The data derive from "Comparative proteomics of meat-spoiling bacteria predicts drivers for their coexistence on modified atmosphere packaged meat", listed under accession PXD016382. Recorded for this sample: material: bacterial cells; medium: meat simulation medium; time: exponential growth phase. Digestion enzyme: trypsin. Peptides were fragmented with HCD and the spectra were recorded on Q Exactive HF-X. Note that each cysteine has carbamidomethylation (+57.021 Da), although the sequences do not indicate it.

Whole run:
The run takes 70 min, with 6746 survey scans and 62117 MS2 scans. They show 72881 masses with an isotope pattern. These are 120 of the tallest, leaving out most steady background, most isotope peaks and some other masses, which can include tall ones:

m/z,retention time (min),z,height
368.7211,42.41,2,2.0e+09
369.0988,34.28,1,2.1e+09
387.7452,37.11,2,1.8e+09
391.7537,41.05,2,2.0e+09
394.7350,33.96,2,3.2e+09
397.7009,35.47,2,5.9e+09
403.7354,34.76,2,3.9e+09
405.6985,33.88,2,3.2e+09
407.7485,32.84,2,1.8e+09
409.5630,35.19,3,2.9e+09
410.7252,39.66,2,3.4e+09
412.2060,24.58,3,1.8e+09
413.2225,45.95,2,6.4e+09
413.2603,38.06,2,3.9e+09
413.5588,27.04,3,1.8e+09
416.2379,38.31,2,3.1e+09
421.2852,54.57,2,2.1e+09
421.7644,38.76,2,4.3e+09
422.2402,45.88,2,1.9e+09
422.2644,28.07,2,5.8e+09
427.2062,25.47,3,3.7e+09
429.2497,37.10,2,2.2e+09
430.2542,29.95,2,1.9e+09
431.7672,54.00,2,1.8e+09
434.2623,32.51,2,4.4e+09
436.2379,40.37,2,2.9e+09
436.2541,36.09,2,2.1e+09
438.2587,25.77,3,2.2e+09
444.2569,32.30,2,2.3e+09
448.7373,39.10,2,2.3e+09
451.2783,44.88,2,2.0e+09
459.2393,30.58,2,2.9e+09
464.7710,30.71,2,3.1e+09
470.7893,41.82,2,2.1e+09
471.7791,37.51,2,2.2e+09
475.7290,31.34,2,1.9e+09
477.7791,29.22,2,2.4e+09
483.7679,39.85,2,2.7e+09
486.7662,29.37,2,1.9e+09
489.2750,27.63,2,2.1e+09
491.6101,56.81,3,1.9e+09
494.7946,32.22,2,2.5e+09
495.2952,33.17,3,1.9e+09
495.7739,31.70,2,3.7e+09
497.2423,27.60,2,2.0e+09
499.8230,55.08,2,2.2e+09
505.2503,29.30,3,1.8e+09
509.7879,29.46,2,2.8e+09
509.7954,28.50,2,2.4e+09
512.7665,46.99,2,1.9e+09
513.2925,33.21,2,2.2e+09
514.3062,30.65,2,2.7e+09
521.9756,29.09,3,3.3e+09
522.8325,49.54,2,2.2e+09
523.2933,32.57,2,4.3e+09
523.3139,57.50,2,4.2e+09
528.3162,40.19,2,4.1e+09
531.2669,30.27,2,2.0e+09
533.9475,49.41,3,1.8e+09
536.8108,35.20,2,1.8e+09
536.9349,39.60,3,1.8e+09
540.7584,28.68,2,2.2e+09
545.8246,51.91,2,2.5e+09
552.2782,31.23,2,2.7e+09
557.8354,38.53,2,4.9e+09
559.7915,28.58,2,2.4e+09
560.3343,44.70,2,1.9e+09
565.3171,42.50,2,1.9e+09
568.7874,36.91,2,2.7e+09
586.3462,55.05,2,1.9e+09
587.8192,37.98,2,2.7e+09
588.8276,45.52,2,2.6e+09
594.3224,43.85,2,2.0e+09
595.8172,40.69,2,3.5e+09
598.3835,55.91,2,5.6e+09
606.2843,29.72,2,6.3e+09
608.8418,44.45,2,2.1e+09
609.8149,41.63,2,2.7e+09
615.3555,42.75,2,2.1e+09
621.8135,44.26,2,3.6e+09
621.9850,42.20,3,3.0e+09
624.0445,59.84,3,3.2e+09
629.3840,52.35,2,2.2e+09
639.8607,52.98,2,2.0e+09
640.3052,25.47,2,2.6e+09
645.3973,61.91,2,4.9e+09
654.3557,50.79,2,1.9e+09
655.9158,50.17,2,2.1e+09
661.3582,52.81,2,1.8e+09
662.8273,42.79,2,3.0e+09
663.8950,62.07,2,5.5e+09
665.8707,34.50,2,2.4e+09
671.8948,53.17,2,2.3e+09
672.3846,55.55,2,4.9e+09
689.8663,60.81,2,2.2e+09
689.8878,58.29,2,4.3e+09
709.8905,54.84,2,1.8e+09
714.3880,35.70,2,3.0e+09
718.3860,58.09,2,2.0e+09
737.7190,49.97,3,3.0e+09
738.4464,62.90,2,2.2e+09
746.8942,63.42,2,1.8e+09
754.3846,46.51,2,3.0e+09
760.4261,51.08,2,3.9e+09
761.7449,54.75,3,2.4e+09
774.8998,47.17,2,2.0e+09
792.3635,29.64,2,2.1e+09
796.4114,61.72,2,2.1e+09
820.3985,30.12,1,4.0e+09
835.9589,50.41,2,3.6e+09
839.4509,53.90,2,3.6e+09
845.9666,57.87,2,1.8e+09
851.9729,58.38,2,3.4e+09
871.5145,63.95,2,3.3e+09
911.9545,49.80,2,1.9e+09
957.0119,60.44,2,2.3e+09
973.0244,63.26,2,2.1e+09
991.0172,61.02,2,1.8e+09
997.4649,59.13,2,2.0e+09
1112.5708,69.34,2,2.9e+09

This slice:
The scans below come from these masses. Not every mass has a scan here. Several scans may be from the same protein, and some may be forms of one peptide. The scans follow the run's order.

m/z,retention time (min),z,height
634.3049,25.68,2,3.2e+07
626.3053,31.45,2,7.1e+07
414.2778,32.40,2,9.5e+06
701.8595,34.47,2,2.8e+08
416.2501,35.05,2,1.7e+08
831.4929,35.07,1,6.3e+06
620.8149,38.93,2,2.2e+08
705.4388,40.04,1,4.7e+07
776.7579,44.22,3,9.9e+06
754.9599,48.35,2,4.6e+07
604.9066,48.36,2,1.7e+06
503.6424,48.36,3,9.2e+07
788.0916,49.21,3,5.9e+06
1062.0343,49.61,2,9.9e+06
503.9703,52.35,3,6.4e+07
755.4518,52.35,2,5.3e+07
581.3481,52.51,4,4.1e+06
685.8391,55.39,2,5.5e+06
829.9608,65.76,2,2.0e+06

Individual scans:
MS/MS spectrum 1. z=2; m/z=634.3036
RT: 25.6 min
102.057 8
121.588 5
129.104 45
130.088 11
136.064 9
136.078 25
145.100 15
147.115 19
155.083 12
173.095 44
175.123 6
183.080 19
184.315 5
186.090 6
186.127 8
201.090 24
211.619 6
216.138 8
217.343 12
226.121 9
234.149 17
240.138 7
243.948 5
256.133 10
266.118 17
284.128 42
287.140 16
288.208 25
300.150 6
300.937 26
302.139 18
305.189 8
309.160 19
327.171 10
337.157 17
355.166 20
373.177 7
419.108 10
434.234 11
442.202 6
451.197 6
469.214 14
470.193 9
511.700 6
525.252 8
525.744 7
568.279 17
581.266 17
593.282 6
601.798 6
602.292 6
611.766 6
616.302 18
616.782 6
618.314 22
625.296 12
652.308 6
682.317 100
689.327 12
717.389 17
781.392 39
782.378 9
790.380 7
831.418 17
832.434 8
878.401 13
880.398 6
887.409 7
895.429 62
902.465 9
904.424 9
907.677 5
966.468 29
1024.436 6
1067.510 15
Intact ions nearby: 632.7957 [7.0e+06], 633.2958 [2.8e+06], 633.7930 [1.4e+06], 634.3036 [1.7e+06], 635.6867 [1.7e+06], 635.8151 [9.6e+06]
Assignment: EATANVTM[+15.9949]EASK
Estimated probability: 99%
From: Serine protease (CKN69_02795, A0A2R8A4C0)
Ions assigned:
| m/z | ion |
|---|---|
| 102.06 | a1 |
| 129.10 | y1-18 |
| 130.09 | y1-17 |
| 147.12 | y1 |
| 173.10 | a2 |
| 183.08 | b2-18 |
| 186.09 | int(AN) |
| 201.09 | b2 |
| 216.14 | y2-18 |
| 234.15 | y2 |
| 284.13 | b3-18 |
| 287.14 | int(TAN) |
| 302.14 | b3 |
| 305.19 | y3 |
| 355.17 | b4-18 |
| 373.18 | b4 |
| 434.23 | y4 |
| 469.21 | b5-18 |
| 470.19 | b5-17 |
| 525.25 | y10-18^2 |
| 525.74 | y10-17^2 |
| 568.28 | b6-18 |
| 581.27 | y5 |
| 618.31 | y6-64 |
| 625.30 | precursor-18^2 |
| 682.32 | y6 |
| 717.39 | y7-64 |
| 781.39 | y7 |
| 878.40 | y8-17 |
| 895.43 | y8 |
| 902.47 | y9-64 |
| 966.47 | y9 |
| 1067.51 | y10 |

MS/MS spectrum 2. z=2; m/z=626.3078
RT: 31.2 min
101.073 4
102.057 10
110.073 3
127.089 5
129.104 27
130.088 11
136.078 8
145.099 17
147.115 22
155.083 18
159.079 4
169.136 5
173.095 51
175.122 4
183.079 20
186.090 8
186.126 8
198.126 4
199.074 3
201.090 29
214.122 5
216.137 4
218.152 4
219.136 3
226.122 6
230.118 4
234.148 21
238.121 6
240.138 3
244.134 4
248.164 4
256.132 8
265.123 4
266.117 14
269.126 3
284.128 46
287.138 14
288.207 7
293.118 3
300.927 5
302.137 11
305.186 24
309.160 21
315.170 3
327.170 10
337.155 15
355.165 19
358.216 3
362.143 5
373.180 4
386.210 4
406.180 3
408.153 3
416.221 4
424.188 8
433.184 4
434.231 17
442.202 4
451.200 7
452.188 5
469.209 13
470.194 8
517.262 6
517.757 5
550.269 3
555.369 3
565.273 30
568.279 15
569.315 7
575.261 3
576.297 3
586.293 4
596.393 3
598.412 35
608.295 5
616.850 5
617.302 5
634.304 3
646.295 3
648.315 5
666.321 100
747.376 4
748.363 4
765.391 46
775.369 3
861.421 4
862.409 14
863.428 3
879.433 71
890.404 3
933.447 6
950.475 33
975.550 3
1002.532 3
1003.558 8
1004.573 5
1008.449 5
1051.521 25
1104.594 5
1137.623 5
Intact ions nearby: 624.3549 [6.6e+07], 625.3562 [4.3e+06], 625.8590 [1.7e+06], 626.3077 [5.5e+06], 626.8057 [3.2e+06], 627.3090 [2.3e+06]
Relative to scan 1, this peptide measures about 15.99 Da lighter. Recurring here: scan 1's b2, b3, b4, y1, y2, y3 and y4. Moved by the same mass: that scan's y5 to 565.27, y6 to 666.32, y7 to 765.39, y8 to 879.43, y9 to 950.48.
Assignment: EATANVTMEASK
Estimated probability: 99%
From: Serine protease (CKN69_02795, A0A2R8A4C0)
Ions assigned:
| m/z | ion |
|---|---|
| 102.06 | a1 |
| 129.10 | y1-18 |
| 130.09 | y1-17 |
| 147.12 | y1 |
| 159.08 | int(AS) |
| 173.10 | a2 |
| 183.08 | b2-18 |
| 186.09 | int(AN) |
| 186.13 | int(NV-28) |
| 201.09 | b2 |
| 214.12 | int(NV) |
| 216.14 | y2-18 |
| 226.12 | int(ATA-18) |
| 234.15 | y2 |
| 244.13 | int(ATA) |
| 269.13 | int(TAN-18) |
| 284.13 | b3-18 |
| 287.14 | int(TAN) |
| 302.14 | b3 |
| 305.19 | y3 |
| 315.17 | int(NVT) |
| 355.17 | b4-18 |
| 362.14 | int(TME) |
| 373.18 | b4 |
| 386.21 | int(TANV) |
| 416.22 | y4-18 |
| 433.18 | int(TMEA) |
| 434.23 | y4 |
| 469.21 | b5-18 |
| 470.19 | b5-17 |
| 517.26 | y10-18^2 |
| 517.76 | y10-17^2 |
| 565.27 | y5 |
| 568.28 | b6-18 |
| 586.29 | b6 |
| 617.30 | precursor-18^2 |
| 648.32 | y6-18 |
| 666.32 | y6 |
| 747.38 | y7-18 |
| 748.36 | y7-17 |
| 765.39 | y7 |
| 861.42 | y8-18 |
| 862.41 | y8-17 |
| 879.43 | y8 |
| 933.45 | y9-17 |
| 950.48 | y9 |
| 1051.52 | y10 |

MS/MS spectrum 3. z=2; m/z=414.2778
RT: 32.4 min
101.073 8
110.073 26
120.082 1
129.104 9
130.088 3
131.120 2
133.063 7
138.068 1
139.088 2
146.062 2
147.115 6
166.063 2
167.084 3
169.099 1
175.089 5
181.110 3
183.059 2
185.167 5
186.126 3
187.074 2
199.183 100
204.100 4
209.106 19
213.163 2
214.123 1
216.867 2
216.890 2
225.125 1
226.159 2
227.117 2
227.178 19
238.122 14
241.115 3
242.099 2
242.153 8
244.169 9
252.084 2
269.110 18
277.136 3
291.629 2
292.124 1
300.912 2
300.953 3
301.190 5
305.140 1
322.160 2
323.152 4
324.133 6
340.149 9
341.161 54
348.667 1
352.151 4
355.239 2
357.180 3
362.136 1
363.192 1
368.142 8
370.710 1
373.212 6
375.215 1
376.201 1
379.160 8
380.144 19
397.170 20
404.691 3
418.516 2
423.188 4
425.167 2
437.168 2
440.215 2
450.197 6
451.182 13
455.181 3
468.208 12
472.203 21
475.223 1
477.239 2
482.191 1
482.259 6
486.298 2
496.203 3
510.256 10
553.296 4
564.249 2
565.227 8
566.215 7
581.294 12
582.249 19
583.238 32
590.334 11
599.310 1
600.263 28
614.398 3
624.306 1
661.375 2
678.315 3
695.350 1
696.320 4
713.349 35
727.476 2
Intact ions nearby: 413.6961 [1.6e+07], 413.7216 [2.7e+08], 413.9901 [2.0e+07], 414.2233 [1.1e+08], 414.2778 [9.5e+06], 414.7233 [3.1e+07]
Assignment: VLKLPEK isolated at M+1
Estimated probability: 60%
From: Serine protease (CKN69_02795, A0A2R8A4C0), if the peptide is right
Ions assigned:
| m/z | ion |
|---|---|
| 129.10 | y1-18 |
| 130.09 | y1-17 |
| 147.12 | y1 |
| 185.17 | a2 |
| 213.16 | b2 |
| 355.24 | y6-18^2 |
| 373.21 | y3 |
| 486.30 | y4 |
| 614.40 | y5 |
| 727.48 | y6 |

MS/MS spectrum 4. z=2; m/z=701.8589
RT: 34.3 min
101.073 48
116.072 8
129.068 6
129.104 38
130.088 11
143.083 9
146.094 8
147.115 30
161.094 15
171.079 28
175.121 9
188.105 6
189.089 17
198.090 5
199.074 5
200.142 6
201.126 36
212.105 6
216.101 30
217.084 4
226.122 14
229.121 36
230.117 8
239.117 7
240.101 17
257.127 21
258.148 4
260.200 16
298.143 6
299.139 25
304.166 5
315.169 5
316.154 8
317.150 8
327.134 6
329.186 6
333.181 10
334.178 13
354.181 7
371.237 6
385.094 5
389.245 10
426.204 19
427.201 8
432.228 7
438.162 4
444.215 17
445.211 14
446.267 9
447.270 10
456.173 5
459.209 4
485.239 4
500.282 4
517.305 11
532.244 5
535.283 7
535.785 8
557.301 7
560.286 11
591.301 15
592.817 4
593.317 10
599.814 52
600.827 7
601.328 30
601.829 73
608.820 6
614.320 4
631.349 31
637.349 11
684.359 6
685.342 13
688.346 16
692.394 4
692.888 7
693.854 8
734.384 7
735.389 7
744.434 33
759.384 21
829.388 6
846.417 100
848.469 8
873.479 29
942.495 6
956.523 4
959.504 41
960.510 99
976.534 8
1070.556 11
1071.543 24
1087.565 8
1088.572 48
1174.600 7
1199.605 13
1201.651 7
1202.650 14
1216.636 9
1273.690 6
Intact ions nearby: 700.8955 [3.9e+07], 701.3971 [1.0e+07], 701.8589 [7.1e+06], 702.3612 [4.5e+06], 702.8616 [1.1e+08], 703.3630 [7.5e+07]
Assignment: DLSQISAQQQER
Estimated probability: 99%
From: Serine protease (CKN69_02795, A0A2R8A4C0)
Ions assigned:
| m/z | ion |
|---|---|
| 101.07 | Imm-Q |
| 175.12 | y1 |
| 201.13 | a2 |
| 229.12 | b2 |
| 298.14 | b3-18 |
| 304.17 | y2 |
| 316.15 | b3 |
| 329.19 | int(LSQ) |
| 426.20 | b4-18 |
| 432.23 | y3 |
| 444.22 | b4 |
| 535.28 | y9-18^2 |
| 535.79 | y9-18^2 13C |
| 557.30 | b5 |
| 560.29 | y4 |
| 688.35 | y5 |
| 759.38 | y6 |
| 829.39 | y7-17 |
| 846.42 | y7 |
| 959.50 | y8 |
| 1087.57 | y9 |
| 1174.60 | y10 |

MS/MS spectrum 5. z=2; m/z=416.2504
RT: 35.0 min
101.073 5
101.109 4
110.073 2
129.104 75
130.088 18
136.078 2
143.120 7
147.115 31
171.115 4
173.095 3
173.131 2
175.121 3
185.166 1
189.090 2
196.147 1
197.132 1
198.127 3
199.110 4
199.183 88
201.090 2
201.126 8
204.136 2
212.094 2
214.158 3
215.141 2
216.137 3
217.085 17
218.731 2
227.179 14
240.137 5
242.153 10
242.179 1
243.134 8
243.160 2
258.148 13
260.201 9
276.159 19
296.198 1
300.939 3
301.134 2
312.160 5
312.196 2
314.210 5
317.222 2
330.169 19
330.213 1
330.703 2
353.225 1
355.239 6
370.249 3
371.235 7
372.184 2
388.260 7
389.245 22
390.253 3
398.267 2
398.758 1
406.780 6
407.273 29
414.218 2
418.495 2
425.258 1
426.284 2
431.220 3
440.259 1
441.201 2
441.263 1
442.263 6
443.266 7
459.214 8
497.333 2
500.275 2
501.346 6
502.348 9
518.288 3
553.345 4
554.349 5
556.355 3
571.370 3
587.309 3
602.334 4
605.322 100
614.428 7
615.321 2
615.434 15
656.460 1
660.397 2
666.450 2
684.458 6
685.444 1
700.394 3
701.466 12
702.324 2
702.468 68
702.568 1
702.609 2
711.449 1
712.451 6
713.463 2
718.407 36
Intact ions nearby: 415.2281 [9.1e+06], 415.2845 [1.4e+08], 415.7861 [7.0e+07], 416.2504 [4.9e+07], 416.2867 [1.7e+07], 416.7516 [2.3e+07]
Assignment: IISELEK
Estimated probability: 98%
From: Serine protease (CKN69_02795, A0A2R8A4C0)
Ions assigned:
| m/z | ion |
|---|---|
| 101.11 | Imm-K |
| 129.10 | y1-18 |
| 130.09 | y1-17 |
| 147.12 | y1 |
| 173.13 | int(IS-28) |
| 189.09 | int(SE-28) |
| 199.18 | a2 |
| 201.13 | int(IS) |
| 217.09 | int(SE) |
| 227.18 | b2 |
| 258.15 | y2-18 |
| 276.16 | y2 |
| 296.20 | b3-18 |
| 312.16 | int(ISE-18) |
| 314.21 | b3 |
| 330.17 | int(ISE) |
| 371.24 | y3-18 |
| 372.18 | int(ELE) |
| 389.25 | y3 |
| 459.21 | int(SELE) |
| 500.28 | y4-18 |
| 518.29 | y4 |
| 587.31 | y5-18 |
| 605.32 | y5 |
| 700.39 | y6-18 |
| 718.41 | y6 |

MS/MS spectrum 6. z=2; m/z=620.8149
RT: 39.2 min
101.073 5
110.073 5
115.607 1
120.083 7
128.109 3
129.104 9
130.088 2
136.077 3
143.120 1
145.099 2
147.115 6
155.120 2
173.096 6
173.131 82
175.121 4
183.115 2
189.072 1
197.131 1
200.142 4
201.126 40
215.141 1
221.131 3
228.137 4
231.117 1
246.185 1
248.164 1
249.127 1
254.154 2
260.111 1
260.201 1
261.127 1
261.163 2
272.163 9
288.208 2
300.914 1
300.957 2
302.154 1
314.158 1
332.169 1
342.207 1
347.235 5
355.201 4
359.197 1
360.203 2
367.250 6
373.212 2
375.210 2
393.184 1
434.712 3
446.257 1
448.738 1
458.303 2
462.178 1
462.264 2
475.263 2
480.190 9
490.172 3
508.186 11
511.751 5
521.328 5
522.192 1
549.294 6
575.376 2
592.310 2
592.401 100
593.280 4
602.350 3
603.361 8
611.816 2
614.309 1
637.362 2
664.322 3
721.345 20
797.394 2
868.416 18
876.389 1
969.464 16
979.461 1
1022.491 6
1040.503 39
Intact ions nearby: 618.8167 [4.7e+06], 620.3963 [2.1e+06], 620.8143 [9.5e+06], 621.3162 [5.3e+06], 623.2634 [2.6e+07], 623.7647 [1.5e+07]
Assignment: TVATFGDSDSIK
Estimated probability: 99%
From: Serine protease (CKN69_02795, A0A2R8A4C0)
Ions assigned:
| m/z | ion |
|---|---|
| 120.08 | Imm-F |
| 129.10 | y1-18 |
| 130.09 | y1-17 |
| 145.10 | int(AT-28) |
| 147.12 | y1 |
| 173.10 | int(AT) |
| 173.13 | a2 |
| 183.12 | b2-18 |
| 201.13 | b2 |
| 221.13 | int(TF-28) |
| 231.12 | int(TF-18) |
| 249.13 | int(TF) |
| 254.15 | b3-18 |
| 260.20 | y2 |
| 272.16 | b3 |
| 347.24 | y3 |
| 355.20 | b4-18 |
| 373.21 | b4 |
| 434.71 | y8^2 |
| 462.26 | y4 |
| 511.75 | y10-18^2 |
| 549.29 | y5 |
| 611.82 | precursor-18^2 |
| 664.32 | y6 |
| 721.35 | y7 |
| 868.42 | y8 |
| 876.39 | b9-18 |
| 969.46 | y9 |
| 1022.49 | y10-18 |
| 1040.50 | y10 |

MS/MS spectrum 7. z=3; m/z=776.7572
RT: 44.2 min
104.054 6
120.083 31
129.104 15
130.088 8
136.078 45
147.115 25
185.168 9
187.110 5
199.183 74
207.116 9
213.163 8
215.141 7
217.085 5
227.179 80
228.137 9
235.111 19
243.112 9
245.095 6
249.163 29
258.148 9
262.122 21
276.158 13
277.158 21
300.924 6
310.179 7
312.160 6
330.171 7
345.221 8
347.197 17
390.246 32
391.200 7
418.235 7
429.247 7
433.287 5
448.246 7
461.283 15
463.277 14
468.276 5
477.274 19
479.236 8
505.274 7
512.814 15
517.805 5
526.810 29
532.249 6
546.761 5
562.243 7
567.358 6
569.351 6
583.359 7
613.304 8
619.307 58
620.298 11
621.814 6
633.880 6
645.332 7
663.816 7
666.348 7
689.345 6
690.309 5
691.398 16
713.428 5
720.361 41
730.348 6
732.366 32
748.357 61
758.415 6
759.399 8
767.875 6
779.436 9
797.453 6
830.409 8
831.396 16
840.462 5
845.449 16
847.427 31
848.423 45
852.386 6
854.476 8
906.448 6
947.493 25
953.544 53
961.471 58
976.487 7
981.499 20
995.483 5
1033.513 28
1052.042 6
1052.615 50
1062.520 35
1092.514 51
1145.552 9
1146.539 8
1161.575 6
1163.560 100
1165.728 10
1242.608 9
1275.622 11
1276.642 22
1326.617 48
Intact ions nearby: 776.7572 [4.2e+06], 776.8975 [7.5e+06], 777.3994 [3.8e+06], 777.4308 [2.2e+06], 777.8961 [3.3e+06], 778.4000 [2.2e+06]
Assignment: LPEKVTEGVVITDVQTNSAAEK
Estimated probability: 99%
From: Serine protease (CKN69_02795, A0A2R8A4C0)
Ions assigned:
| m/z | ion |
|---|---|
| 129.10 | y1-18 |
| 130.09 | y1-17 |
| 147.12 | y1 |
| 258.15 | y2-18 |
| 276.16 | y2 |
| 330.17 | y3-17 |
| 347.20 | y3 |
| 418.24 | y4 |
| 477.27 | b9^2 |
| 505.27 | y5 |
| 517.81 | b10-18^2 |
| 526.81 | b10^2 |
| 567.36 | b5 |
| 619.31 | y6 |
| 633.88 | b12^2 |
| 691.40 | b13^2 |
| 720.36 | y7 |
| 779.44 | b7-18 |
| 797.45 | b7 |
| 830.41 | y8-18 |
| 831.40 | y8-17 |
| 848.42 | y8 |
| 854.48 | b8 |
| 947.49 | y9 |
| 953.54 | b9 |
| 1052.62 | b10 |
| 1062.52 | y10 |
| 1145.55 | y11-18 |
| 1146.54 | y11-17 |
| 1163.56 | y11 |
| 1276.64 | y12 |
Probably co-isolated: ILYAMNVEGNTAEK (2+), giving b2 227.18, b3 390.25, y4 448.25, b4 461.28, y7 748.36, y8 847.43, y9 961.47, y10 1092.51, y12 1326.62

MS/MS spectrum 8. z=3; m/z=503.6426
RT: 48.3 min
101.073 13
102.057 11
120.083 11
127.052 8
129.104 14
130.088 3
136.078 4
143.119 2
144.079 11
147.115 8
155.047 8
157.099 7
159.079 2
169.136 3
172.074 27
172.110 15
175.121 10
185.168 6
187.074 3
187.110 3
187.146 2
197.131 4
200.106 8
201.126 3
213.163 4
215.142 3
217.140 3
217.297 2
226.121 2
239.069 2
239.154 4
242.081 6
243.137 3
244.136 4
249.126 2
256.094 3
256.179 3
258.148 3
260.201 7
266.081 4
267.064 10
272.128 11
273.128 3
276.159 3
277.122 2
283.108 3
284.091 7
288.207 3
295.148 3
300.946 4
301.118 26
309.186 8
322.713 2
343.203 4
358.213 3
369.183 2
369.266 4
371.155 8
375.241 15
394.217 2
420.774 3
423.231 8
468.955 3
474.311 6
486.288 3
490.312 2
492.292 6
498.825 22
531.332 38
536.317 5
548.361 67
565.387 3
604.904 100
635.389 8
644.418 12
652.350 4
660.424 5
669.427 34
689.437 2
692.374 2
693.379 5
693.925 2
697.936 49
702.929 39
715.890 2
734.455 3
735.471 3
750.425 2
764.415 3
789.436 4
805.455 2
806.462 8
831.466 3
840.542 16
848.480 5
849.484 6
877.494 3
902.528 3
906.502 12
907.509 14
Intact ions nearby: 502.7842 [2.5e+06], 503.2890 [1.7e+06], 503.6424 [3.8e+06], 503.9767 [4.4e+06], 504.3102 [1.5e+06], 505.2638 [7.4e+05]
Assignment: NGEIVRPVLGVSLR
Estimated probability: 99%
From: Serine protease (CKN69_02795, A0A2R8A4C0)
Ions assigned:
| m/z | ion |
|---|---|
| 102.06 | Imm-E |
| 144.08 | a2 |
| 155.05 | b2-17 |
| 159.08 | int(GE-28) |
| 169.14 | int(PV-28) |
| 172.07 | b2 |
| 175.12 | y1 |
| 185.17 | int(IV-28) |
| 187.07 | int(GE) |
| 187.11 | int(VS) |
| 197.13 | int(PV) |
| 201.13 | int(SL) |
| 213.16 | int(IV) |
| 215.14 | int(EI-28) |
| 243.14 | int(EI) |
| 256.18 | int(VR) |
| 283.11 | b3-18 |
| 284.09 | b3-17 |
| 288.21 | y2 |
| 301.12 | b3 |
| 322.71 | y6^2 |
| 358.21 | y3-17 |
| 369.27 | int(IVR) |
| 375.24 | y3 |
| 420.77 | y8^2 |
| 474.31 | y4 |
| 490.31 | y9-17^2 |
| 498.83 | y9^2 |
| 531.33 | y5 |
| 548.36 | y10^2 |
| 604.90 | y11^2 |
| 644.42 | y6 |
| 652.35 | b6-17 |
| 660.42 | y12-18^2 |
| 669.43 | y12^2 |
| 697.94 | y13^2 |
| 840.54 | y8 |
| 848.48 | b8-17 |
Probably co-isolated: VGDVVLFEK (2+), giving y1 147.12, b2 157.10, b3 272.13, y2 276.16, y3 423.23, y4 536.32, y5 635.39, y6 734.46, y7 849.48, y8 906.50

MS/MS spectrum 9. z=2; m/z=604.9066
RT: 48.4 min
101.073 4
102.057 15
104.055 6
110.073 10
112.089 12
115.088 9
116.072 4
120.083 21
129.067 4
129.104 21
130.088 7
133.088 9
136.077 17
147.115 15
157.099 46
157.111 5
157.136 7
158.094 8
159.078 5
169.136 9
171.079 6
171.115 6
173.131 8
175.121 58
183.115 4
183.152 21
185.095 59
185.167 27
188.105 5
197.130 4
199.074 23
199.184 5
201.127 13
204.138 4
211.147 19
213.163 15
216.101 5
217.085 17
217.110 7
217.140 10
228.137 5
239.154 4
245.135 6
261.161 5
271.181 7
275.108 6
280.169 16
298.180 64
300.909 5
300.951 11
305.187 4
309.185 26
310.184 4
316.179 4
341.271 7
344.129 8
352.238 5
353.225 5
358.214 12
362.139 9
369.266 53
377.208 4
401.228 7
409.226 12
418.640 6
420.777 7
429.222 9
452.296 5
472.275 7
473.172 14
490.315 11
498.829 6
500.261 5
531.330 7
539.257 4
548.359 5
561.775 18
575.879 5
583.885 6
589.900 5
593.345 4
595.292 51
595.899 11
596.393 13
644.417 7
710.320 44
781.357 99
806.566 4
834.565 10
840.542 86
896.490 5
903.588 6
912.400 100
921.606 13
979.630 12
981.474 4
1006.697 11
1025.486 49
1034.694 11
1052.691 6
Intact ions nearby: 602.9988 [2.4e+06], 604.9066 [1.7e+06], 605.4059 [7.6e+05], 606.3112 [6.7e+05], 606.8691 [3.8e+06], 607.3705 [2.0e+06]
Compared with scan 8, this peptide measures about 300.11 Da lighter. The peaks in common include that scan's y1, y5, y6, y8, y8^2, y9^2 and y10^2.
Assignment: IVRPVLGVSLR
Estimated probability: 99%
From: Serine protease (CKN69_02795, A0A2R8A4C0)
Ions assigned:
| m/z | ion |
|---|---|
| 112.09 | Imm-R-17 |
| 157.11 | y1-18 |
| 158.09 | y1-17 |
| 175.12 | y1 |
| 185.17 | a2 |
| 213.16 | b2 |
| 271.18 | y2-17 |
| 341.27 | a3 |
| 352.24 | b3-17 |
| 358.21 | y3-17 |
| 369.27 | b3 |
| 420.78 | y8^2 |
| 452.30 | b9-18^2 |
| 490.32 | y9-17^2 |
| 498.83 | y9^2 |
| 531.33 | y5 |
| 548.36 | y10^2 |
| 595.90 | precursor-18^2 |
| 596.39 | precursor-17^2 |
| 644.42 | y6 |
| 806.57 | a8 |
| 834.57 | b8 |
| 840.54 | y8 |
| 903.59 | b9-18 |
| 921.61 | b9 |
| 979.63 | y9-17 |
| 1006.70 | a10 |
| 1034.69 | b10 |

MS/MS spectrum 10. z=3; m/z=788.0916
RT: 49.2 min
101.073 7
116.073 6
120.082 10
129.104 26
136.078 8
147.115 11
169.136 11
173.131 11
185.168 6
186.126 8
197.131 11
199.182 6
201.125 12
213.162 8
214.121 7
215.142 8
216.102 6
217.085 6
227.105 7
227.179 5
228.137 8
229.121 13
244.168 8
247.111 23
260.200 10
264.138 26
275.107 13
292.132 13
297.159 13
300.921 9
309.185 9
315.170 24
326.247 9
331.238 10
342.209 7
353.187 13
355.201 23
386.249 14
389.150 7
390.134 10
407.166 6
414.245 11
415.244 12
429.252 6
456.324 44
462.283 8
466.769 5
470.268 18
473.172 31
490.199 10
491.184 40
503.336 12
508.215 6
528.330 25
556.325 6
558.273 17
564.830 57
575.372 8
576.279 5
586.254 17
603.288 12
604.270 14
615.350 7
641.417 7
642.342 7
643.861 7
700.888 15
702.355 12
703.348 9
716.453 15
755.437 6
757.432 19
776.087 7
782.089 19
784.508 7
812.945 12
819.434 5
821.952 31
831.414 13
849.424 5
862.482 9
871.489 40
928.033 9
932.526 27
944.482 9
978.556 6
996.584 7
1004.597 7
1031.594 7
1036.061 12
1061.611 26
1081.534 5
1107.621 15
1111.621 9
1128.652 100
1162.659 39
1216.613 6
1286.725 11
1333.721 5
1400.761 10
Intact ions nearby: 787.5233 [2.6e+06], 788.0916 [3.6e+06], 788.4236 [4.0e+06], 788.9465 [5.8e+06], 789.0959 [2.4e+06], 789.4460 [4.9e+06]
Assignment: QYDTIVEINGTPVTDNVSLRK
Estimated probability: 99%
From: Serine protease (CKN69_02795, A0A2R8A4C0)
Ions assigned:
| m/z | ion |
|---|---|
| 101.07 | a1 |
| 129.10 | y1-18 |
| 136.08 | Imm-Y |
| 147.12 | y1 |
| 169.14 | int(PV-28) |
| 185.17 | int(IV-28) |
| 186.13 | int(NV-28) |
| 197.13 | int(PV) |
| 213.16 | int(IV) |
| 214.12 | int(NV) |
| 215.14 | int(TI) |
| 217.09 | int(DT) |
| 228.14 | int(IN) |
| 229.12 | int(VE) |
| 264.14 | a2 |
| 275.11 | b2-17 |
| 292.13 | b2 |
| 342.21 | int(IVE) |
| 355.20 | int(GTPV) |
| 389.15 | b3-18 |
| 390.13 | b3-17 |
| 407.17 | b3 |
| 466.77 | y8^2 |
| 490.20 | b4-18 |
| 491.18 | b4-17 |
| 503.34 | y4 |
| 508.22 | b4 |
| 556.33 | y10-17^2 |
| 564.83 | y10^2 |
| 603.29 | b5-18 |
| 604.27 | b5-17 |
| 615.35 | y11^2 |
| 643.86 | y12^2 |
| 700.89 | y13^2 |
| 702.36 | b6-18 |
| 703.35 | b6-17 |
| 716.45 | y6 |
| 757.43 | y14^2 |
| 782.09 | precursor-18^3 |
| 812.95 | y15-18^2 |
| 821.95 | y15^2 |
| 862.48 | y16-18^2 |
| 871.49 | y16^2 |
| 928.03 | y17^2 |
| 932.53 | y8 |
| 944.48 | b8-18 |
| 978.56 | y18^2 |
| 1031.59 | y9 |
| 1036.06 | y19^2 |
| 1111.62 | y10-17 |
| 1128.65 | y10 |
| 1216.61 | b11-18 |
| 1286.73 | y12 |
| 1400.76 | y13 |
Probably co-isolated: VTNVTGGYSQIPVLK (2+), giving b2 201.13, y2 260.20, b3 315.17, y4 456.32, y7 784.51, y9 1004.60, y10 1061.61, y11 1162.66

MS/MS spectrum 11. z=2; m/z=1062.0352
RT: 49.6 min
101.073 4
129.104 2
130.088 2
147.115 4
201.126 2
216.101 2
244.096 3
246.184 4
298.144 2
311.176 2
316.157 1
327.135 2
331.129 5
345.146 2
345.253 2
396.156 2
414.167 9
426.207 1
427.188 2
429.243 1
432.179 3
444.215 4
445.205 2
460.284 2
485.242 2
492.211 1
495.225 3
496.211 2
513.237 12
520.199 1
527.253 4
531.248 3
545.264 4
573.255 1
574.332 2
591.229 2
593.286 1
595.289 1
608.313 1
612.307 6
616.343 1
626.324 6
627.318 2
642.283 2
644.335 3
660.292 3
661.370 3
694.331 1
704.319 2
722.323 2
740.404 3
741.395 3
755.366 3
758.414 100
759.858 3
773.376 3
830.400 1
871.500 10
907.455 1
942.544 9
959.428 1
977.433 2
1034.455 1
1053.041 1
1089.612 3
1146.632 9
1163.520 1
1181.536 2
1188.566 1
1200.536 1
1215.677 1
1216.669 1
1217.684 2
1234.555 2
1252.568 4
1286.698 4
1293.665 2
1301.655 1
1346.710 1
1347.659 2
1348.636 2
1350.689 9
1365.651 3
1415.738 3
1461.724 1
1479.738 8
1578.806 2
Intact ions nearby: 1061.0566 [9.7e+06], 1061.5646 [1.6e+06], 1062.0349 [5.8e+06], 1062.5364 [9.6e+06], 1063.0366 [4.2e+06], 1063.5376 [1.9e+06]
Assignment: ISQDTVEGM[+15.9949]GFAIPSNDVVK
Estimated probability: 99%
From: Serine protease (CKN69_02795, A0A2R8A4C0)
Ions assigned:
| m/z | ion |
|---|---|
| 101.07 | Imm-Q |
| 129.10 | y1-18 |
| 130.09 | y1-17 |
| 147.12 | y1 |
| 201.13 | b2 |
| 216.10 | int(SQ) |
| 244.10 | int(QD) |
| 246.18 | y2 |
| 298.14 | int(DTV-18) |
| 311.18 | b3-18 |
| 316.16 | int(DTV) |
| 327.14 | int(QDT-18) |
| 331.13 | int(SQD) |
| 345.15 | int(QDT) |
| 345.25 | y3 |
| 414.17 | int(PSND) |
| 426.21 | b4-18 |
| 427.19 | b4-17 |
| 432.18 | int(SQDT) |
| 444.22 | b4 |
| 460.28 | y4 |
| 513.24 | int(PSNDV) |
| 527.25 | b5-18 |
| 545.26 | b5 |
| 574.33 | y5 |
| 612.31 | int(PSNDVV) |
| 616.34 | a6 |
| 626.32 | b6-18 |
| 644.34 | b6 |
| 740.40 | y7-18 |
| 741.40 | y7-17 |
| 755.37 | b7-18 |
| 758.41 | y7 |
| 773.38 | b7 |
| 830.40 | b8 |
| 871.50 | y8 |
| 942.54 | y9 |
| 959.43 | b9-18 |
| 977.43 | b9 |
| 1034.46 | b10 |
| 1089.61 | y10 |
| 1146.63 | y11 |
| 1163.52 | b11-18 |
| 1181.54 | b11 |
| 1188.57 | b12-64 |
| 1234.56 | b12-18 |
| 1252.57 | b12 |
| 1286.70 | y13-64 |
| 1293.67 | y12 |
| 1301.66 | b13-64 |
| 1348.64 | b13-17 |
| 1350.69 | y13 |
| 1365.65 | b13 |
| 1415.74 | y14-64 |
| 1461.72 | y14-18 |
| 1479.74 | y14 |
| 1578.81 | y15 |

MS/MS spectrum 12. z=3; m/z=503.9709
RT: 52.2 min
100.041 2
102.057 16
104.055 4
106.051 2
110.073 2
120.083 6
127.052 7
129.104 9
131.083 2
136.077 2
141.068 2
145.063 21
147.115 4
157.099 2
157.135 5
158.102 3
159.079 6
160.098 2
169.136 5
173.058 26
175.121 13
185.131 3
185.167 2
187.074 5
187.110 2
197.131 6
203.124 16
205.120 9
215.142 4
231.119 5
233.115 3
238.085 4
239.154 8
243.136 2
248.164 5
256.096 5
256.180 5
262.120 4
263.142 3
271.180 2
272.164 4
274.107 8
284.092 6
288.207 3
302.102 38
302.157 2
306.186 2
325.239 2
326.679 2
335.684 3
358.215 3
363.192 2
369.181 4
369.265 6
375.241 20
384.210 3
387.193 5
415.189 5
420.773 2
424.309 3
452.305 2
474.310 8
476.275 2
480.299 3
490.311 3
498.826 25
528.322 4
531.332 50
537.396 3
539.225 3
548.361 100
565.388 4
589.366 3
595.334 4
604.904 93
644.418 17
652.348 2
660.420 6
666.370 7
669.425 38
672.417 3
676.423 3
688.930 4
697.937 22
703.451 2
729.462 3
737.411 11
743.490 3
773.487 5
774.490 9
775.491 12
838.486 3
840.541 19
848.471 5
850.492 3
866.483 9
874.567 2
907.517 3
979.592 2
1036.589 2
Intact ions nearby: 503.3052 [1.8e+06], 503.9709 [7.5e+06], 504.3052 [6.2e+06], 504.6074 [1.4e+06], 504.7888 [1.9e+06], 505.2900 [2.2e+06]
Compared with scan 8, this peptide measures about 0.98 Da heavier. Recurring here: that scan's y6, y8, y8^2, y9^2, y10^2, y11^2, y12^2 and y13^2. Moved by the same mass: scan 8's b2 to 173.06, b3 to 302.10.
Assignment: N[+0.9840]GEIVRPVLGVSLR
Estimated probability: 99%
From: Serine protease (CKN69_02795, A0A2R8A4C0)
Ions assigned:
| m/z | ion |
|---|---|
| 102.06 | Imm-E |
| 129.10 | int(GV-28) |
| 145.06 | a2 |
| 157.10 | int(GV) |
| 159.08 | int(GE-28) |
| 169.14 | int(PV-28) |
| 173.06 | b2 |
| 175.12 | y1 |
| 187.07 | int(GE) |
| 187.11 | int(VS) |
| 197.13 | int(PV) |
| 215.14 | int(EI-28) |
| 243.14 | int(EI) |
| 256.18 | int(VR) |
| 271.18 | y2-17 |
| 274.11 | a3 |
| 284.09 | b3-18 |
| 288.21 | y2 |
| 302.10 | b3 |
| 326.68 | b6-18^2 |
| 335.68 | b6^2 |
| 358.22 | y3-17 |
| 369.27 | int(IVR) |
| 375.24 | y3 |
| 384.21 | b7^2 |
| 387.19 | a4 |
| 415.19 | b4 |
| 420.77 | y8^2 |
| 452.31 | int(VRPV) |
| 474.31 | y4 |
| 490.31 | y9-17^2 |
| 498.83 | y9^2 |
| 531.33 | y5 |
| 548.36 | y10^2 |
| 604.90 | y11^2 |
| 644.42 | y6 |
| 652.35 | b6-18 |
| 660.42 | y12-18^2 |
| 669.43 | y12^2 |
| 688.93 | y13-18^2 |
| 697.94 | y13^2 |
| 743.49 | y7 |
| 838.49 | a8 |
| 840.54 | y8 |
| 848.47 | b8-18 |
| 866.48 | b8 |
| 1036.59 | b10 |

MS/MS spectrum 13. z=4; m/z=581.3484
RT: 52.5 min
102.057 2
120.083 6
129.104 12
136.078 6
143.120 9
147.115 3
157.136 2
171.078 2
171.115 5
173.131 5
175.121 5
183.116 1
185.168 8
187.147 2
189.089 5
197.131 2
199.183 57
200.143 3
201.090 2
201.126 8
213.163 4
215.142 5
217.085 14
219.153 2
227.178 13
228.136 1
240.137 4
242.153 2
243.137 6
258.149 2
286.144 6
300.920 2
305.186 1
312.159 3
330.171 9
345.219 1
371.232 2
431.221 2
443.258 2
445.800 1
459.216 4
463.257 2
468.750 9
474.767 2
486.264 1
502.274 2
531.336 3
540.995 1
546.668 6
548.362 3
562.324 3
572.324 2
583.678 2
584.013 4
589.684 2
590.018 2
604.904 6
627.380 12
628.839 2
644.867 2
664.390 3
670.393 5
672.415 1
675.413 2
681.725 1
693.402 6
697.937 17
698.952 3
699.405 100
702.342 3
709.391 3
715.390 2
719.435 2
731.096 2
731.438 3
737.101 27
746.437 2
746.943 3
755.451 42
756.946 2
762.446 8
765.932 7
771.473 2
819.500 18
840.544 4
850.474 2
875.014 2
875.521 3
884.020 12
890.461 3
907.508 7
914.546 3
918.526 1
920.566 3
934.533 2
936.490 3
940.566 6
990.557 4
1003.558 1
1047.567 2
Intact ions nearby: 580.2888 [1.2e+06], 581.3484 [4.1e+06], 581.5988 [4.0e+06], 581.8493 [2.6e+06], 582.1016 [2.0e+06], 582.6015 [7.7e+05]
Against scan 12, this peptide measures about 812.47 Da heavier. The peaks in common include that scan's y1, y5, y8, y10^2, y11^2 and y13^2.
Assignment: IISELEKN[+0.9840]GEIVRPVLGVSLR
Estimated probability: 99%
From: Serine protease (CKN69_02795, A0A2R8A4C0)
Ions assigned:
| m/z | ion |
|---|---|
| 102.06 | Imm-E |
| 143.12 | int(LG-28) |
| 171.12 | int(LG) |
| 173.13 | int(IS-28) |
| 175.12 | y1 |
| 183.12 | int(IS-18) |
| 185.17 | int(IV-28) |
| 189.09 | int(SE-28) |
| 197.13 | int(PV) |
| 199.18 | a2 |
| 201.13 | int(IS) |
| 213.16 | int(IV) |
| 215.14 | int(EL-28) |
| 217.09 | int(SE) |
| 227.18 | b2 |
| 240.14 | int(EK-18) |
| 243.14 | int(EL) |
| 258.15 | int(EK) |
| 312.16 | int(ISE-18) |
| 330.17 | int(ISE) |
| 371.23 | int(LEK) |
| 443.26 | b4 |
| 459.22 | int(SELE) |
| 486.26 | int(LEKN[+0.9840]) |
| 531.34 | y5 |
| 546.67 | y15^3 |
| 548.36 | y10^2 |
| 589.68 | y16^3 |
| 590.02 | y16^3 13C |
| 604.90 | y11^2 |
| 627.38 | y17^3 |
| 670.39 | y18^3 |
| 697.94 | y13^2 |
| 699.41 | y19^3 |
| 737.10 | y20^3 |
| 746.94 | y14-17^2 |
| 755.45 | y14^2 |
| 819.50 | y15^2 |
| 840.54 | y8 |
| 875.01 | y16-18^2 |
| 875.52 | y16-18^2 13C |
| 884.02 | y16^2 |
| 940.57 | y17^2 |

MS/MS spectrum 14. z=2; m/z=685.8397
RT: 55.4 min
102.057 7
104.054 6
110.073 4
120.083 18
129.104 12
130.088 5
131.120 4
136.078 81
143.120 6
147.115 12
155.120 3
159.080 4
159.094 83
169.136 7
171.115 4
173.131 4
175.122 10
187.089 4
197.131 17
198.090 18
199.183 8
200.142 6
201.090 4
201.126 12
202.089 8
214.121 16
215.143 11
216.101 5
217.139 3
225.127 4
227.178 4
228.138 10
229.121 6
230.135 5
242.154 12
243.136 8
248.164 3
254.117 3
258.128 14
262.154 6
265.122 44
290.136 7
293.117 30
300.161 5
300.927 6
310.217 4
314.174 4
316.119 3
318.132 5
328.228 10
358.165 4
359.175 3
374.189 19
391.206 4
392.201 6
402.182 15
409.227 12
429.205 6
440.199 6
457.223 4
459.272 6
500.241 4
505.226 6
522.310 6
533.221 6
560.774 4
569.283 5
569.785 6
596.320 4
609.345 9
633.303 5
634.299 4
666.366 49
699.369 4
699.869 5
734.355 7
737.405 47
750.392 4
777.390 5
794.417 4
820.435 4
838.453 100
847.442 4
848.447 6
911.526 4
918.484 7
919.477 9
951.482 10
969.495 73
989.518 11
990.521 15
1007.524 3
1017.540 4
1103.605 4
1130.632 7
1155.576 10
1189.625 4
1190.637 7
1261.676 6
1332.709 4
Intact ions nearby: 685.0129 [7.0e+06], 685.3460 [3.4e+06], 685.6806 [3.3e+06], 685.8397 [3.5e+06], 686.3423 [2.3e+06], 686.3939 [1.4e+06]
Assignment: GSAWMTAGSIFSR
Estimated probability: 99%
From: Polysaccharide biosynthesis protein (MX635_11945, A0AAW8RBG2)
Ions assigned:
| m/z | ion |
|---|---|
| 104.05 | Imm-M |
| 120.08 | Imm-F |
| 159.08 | int(SA) |
| 159.09 | Imm-W |
| 173.13 | int(SI-28) |
| 175.12 | y1 |
| 198.09 | b3-18 |
| 201.13 | int(SI) |
| 216.10 | b3 |
| 258.13 | int(AW) |
| 262.15 | y2 |
| 290.14 | int(WM-28) |
| 318.13 | int(WM) |
| 374.19 | a4 |
| 392.20 | y3-17 |
| 402.18 | b4 |
| 409.23 | y3 |
| 505.23 | a5 |
| 522.31 | y4 |
| 533.22 | b5 |
| 569.28 | y10-18^2 |
| 569.79 | y10-17^2 |
| 609.35 | y5 |
| 666.37 | y6 |
| 737.41 | y7 |
| 820.44 | y8-18 |
| 838.45 | y8 |
| 951.48 | y9-18 |
| 969.50 | y9 |
| 1155.58 | y10 |
Probably co-isolated: YEADIEAASIAALTHDYAK (3+), giving y1 147.12, b2 293.12, y5 633.30, y6 734.36, y7 847.44, y8 918.48, y9 989.52

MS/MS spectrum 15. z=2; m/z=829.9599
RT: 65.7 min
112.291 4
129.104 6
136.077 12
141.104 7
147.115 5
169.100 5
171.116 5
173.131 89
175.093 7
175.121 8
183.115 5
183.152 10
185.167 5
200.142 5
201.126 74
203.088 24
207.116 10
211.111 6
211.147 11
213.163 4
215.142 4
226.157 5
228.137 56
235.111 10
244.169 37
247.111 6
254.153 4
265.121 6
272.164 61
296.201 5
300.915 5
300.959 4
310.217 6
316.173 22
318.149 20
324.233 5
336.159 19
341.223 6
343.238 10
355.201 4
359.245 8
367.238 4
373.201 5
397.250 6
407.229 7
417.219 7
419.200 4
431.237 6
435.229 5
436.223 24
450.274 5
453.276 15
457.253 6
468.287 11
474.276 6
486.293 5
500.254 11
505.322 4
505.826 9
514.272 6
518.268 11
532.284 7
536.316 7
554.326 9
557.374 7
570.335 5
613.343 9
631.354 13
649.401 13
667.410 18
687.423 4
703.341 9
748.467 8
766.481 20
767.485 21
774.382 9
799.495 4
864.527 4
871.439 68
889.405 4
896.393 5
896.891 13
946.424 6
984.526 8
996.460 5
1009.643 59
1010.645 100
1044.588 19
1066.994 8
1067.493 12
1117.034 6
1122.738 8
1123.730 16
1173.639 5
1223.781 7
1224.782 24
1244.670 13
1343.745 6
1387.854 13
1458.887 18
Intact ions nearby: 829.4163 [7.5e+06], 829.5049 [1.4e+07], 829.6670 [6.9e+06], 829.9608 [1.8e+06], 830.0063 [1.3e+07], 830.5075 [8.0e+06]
Assignment: MAIVAEPLYTLFYK
Estimated probability: 90%
From: Polysaccharide biosynthesis protein (MX635_11945, A0AAW8RBG2)
Ions assigned:
| m/z | ion |
|---|---|
| 129.10 | y1-18 |
| 136.08 | Imm-Y |
| 147.12 | y1 |
| 175.09 | a2 |
| 203.09 | b2 |
| 316.17 | b3 |
| 457.25 | y3 |
| 474.28 | y7^2 |
| 570.34 | y4 |
| 1044.59 | y8 |
| 1173.64 | y9 |
| 1244.67 | y10 |
| 1343.75 | y11 |

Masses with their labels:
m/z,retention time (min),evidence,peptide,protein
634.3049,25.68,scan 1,EATANVTM[+15.9949]EASK,Serine protease (A0A2R8A4C0)
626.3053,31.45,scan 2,EATANVTMEASK,Serine protease (A0A2R8A4C0)
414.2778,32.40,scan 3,VLKLPEK isolated at M+1 (uncertain),"Serine protease (A0A2R8A4C0), if the peptide is right"
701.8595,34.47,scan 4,DLSQISAQQQER,Serine protease (A0A2R8A4C0)
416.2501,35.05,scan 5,IISELEK,Serine protease (A0A2R8A4C0)
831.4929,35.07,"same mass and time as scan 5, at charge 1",IISELEK,Serine protease (A0A2R8A4C0)
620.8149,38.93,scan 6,TVATFGDSDSIK,Serine protease (A0A2R8A4C0)
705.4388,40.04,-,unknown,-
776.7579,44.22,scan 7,LPEKVTEGVVITDVQTNSAAEK,Serine protease (A0A2R8A4C0)
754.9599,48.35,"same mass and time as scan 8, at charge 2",NGEIVRPVLGVSLR,Serine protease (A0A2R8A4C0)
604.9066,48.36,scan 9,IVRPVLGVSLR,Serine protease (A0A2R8A4C0)
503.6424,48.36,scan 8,NGEIVRPVLGVSLR,Serine protease (A0A2R8A4C0)
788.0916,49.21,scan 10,QYDTIVEINGTPVTDNVSLRK,Serine protease (A0A2R8A4C0)
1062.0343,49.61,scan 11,ISQDTVEGM[+15.9949]GFAIPSNDVVK,Serine protease (A0A2R8A4C0)
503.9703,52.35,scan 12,N[+0.9840]GEIVRPVLGVSLR,Serine protease (A0A2R8A4C0)
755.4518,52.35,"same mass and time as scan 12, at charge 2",N[+0.9840]GEIVRPVLGVSLR,Serine protease (A0A2R8A4C0)
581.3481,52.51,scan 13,IISELEKN[+0.9840]GEIVRPVLGVSLR,Serine protease (A0A2R8A4C0)
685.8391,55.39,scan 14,GSAWMTAGSIFSR,Polysaccharide biosynthesis protein (A0AAW8RBG2)
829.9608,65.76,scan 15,MAIVAEPLYTLFYK,Polysaccharide biosynthesis protein (A0AAW8RBG2)

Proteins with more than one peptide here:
- Scans 1, 2, 4, 5, 6, 7, 8, 9, 10, 11, 12 and 13: 10 peptides of Serine protease (CKN69_02795, A0A2R8A4C0). These scans cover residues 251-262, 341-393, 397-418, 423-443 and 464-475 of its 477 residues. Scan 3 may belong here too.
- Scans 14 and 15: 2 peptides of Polysaccharide biosynthesis protein (MX635_11945, A0AAW8RBG2). These scans cover residues 25-37 and 361-374 of its 549 residues.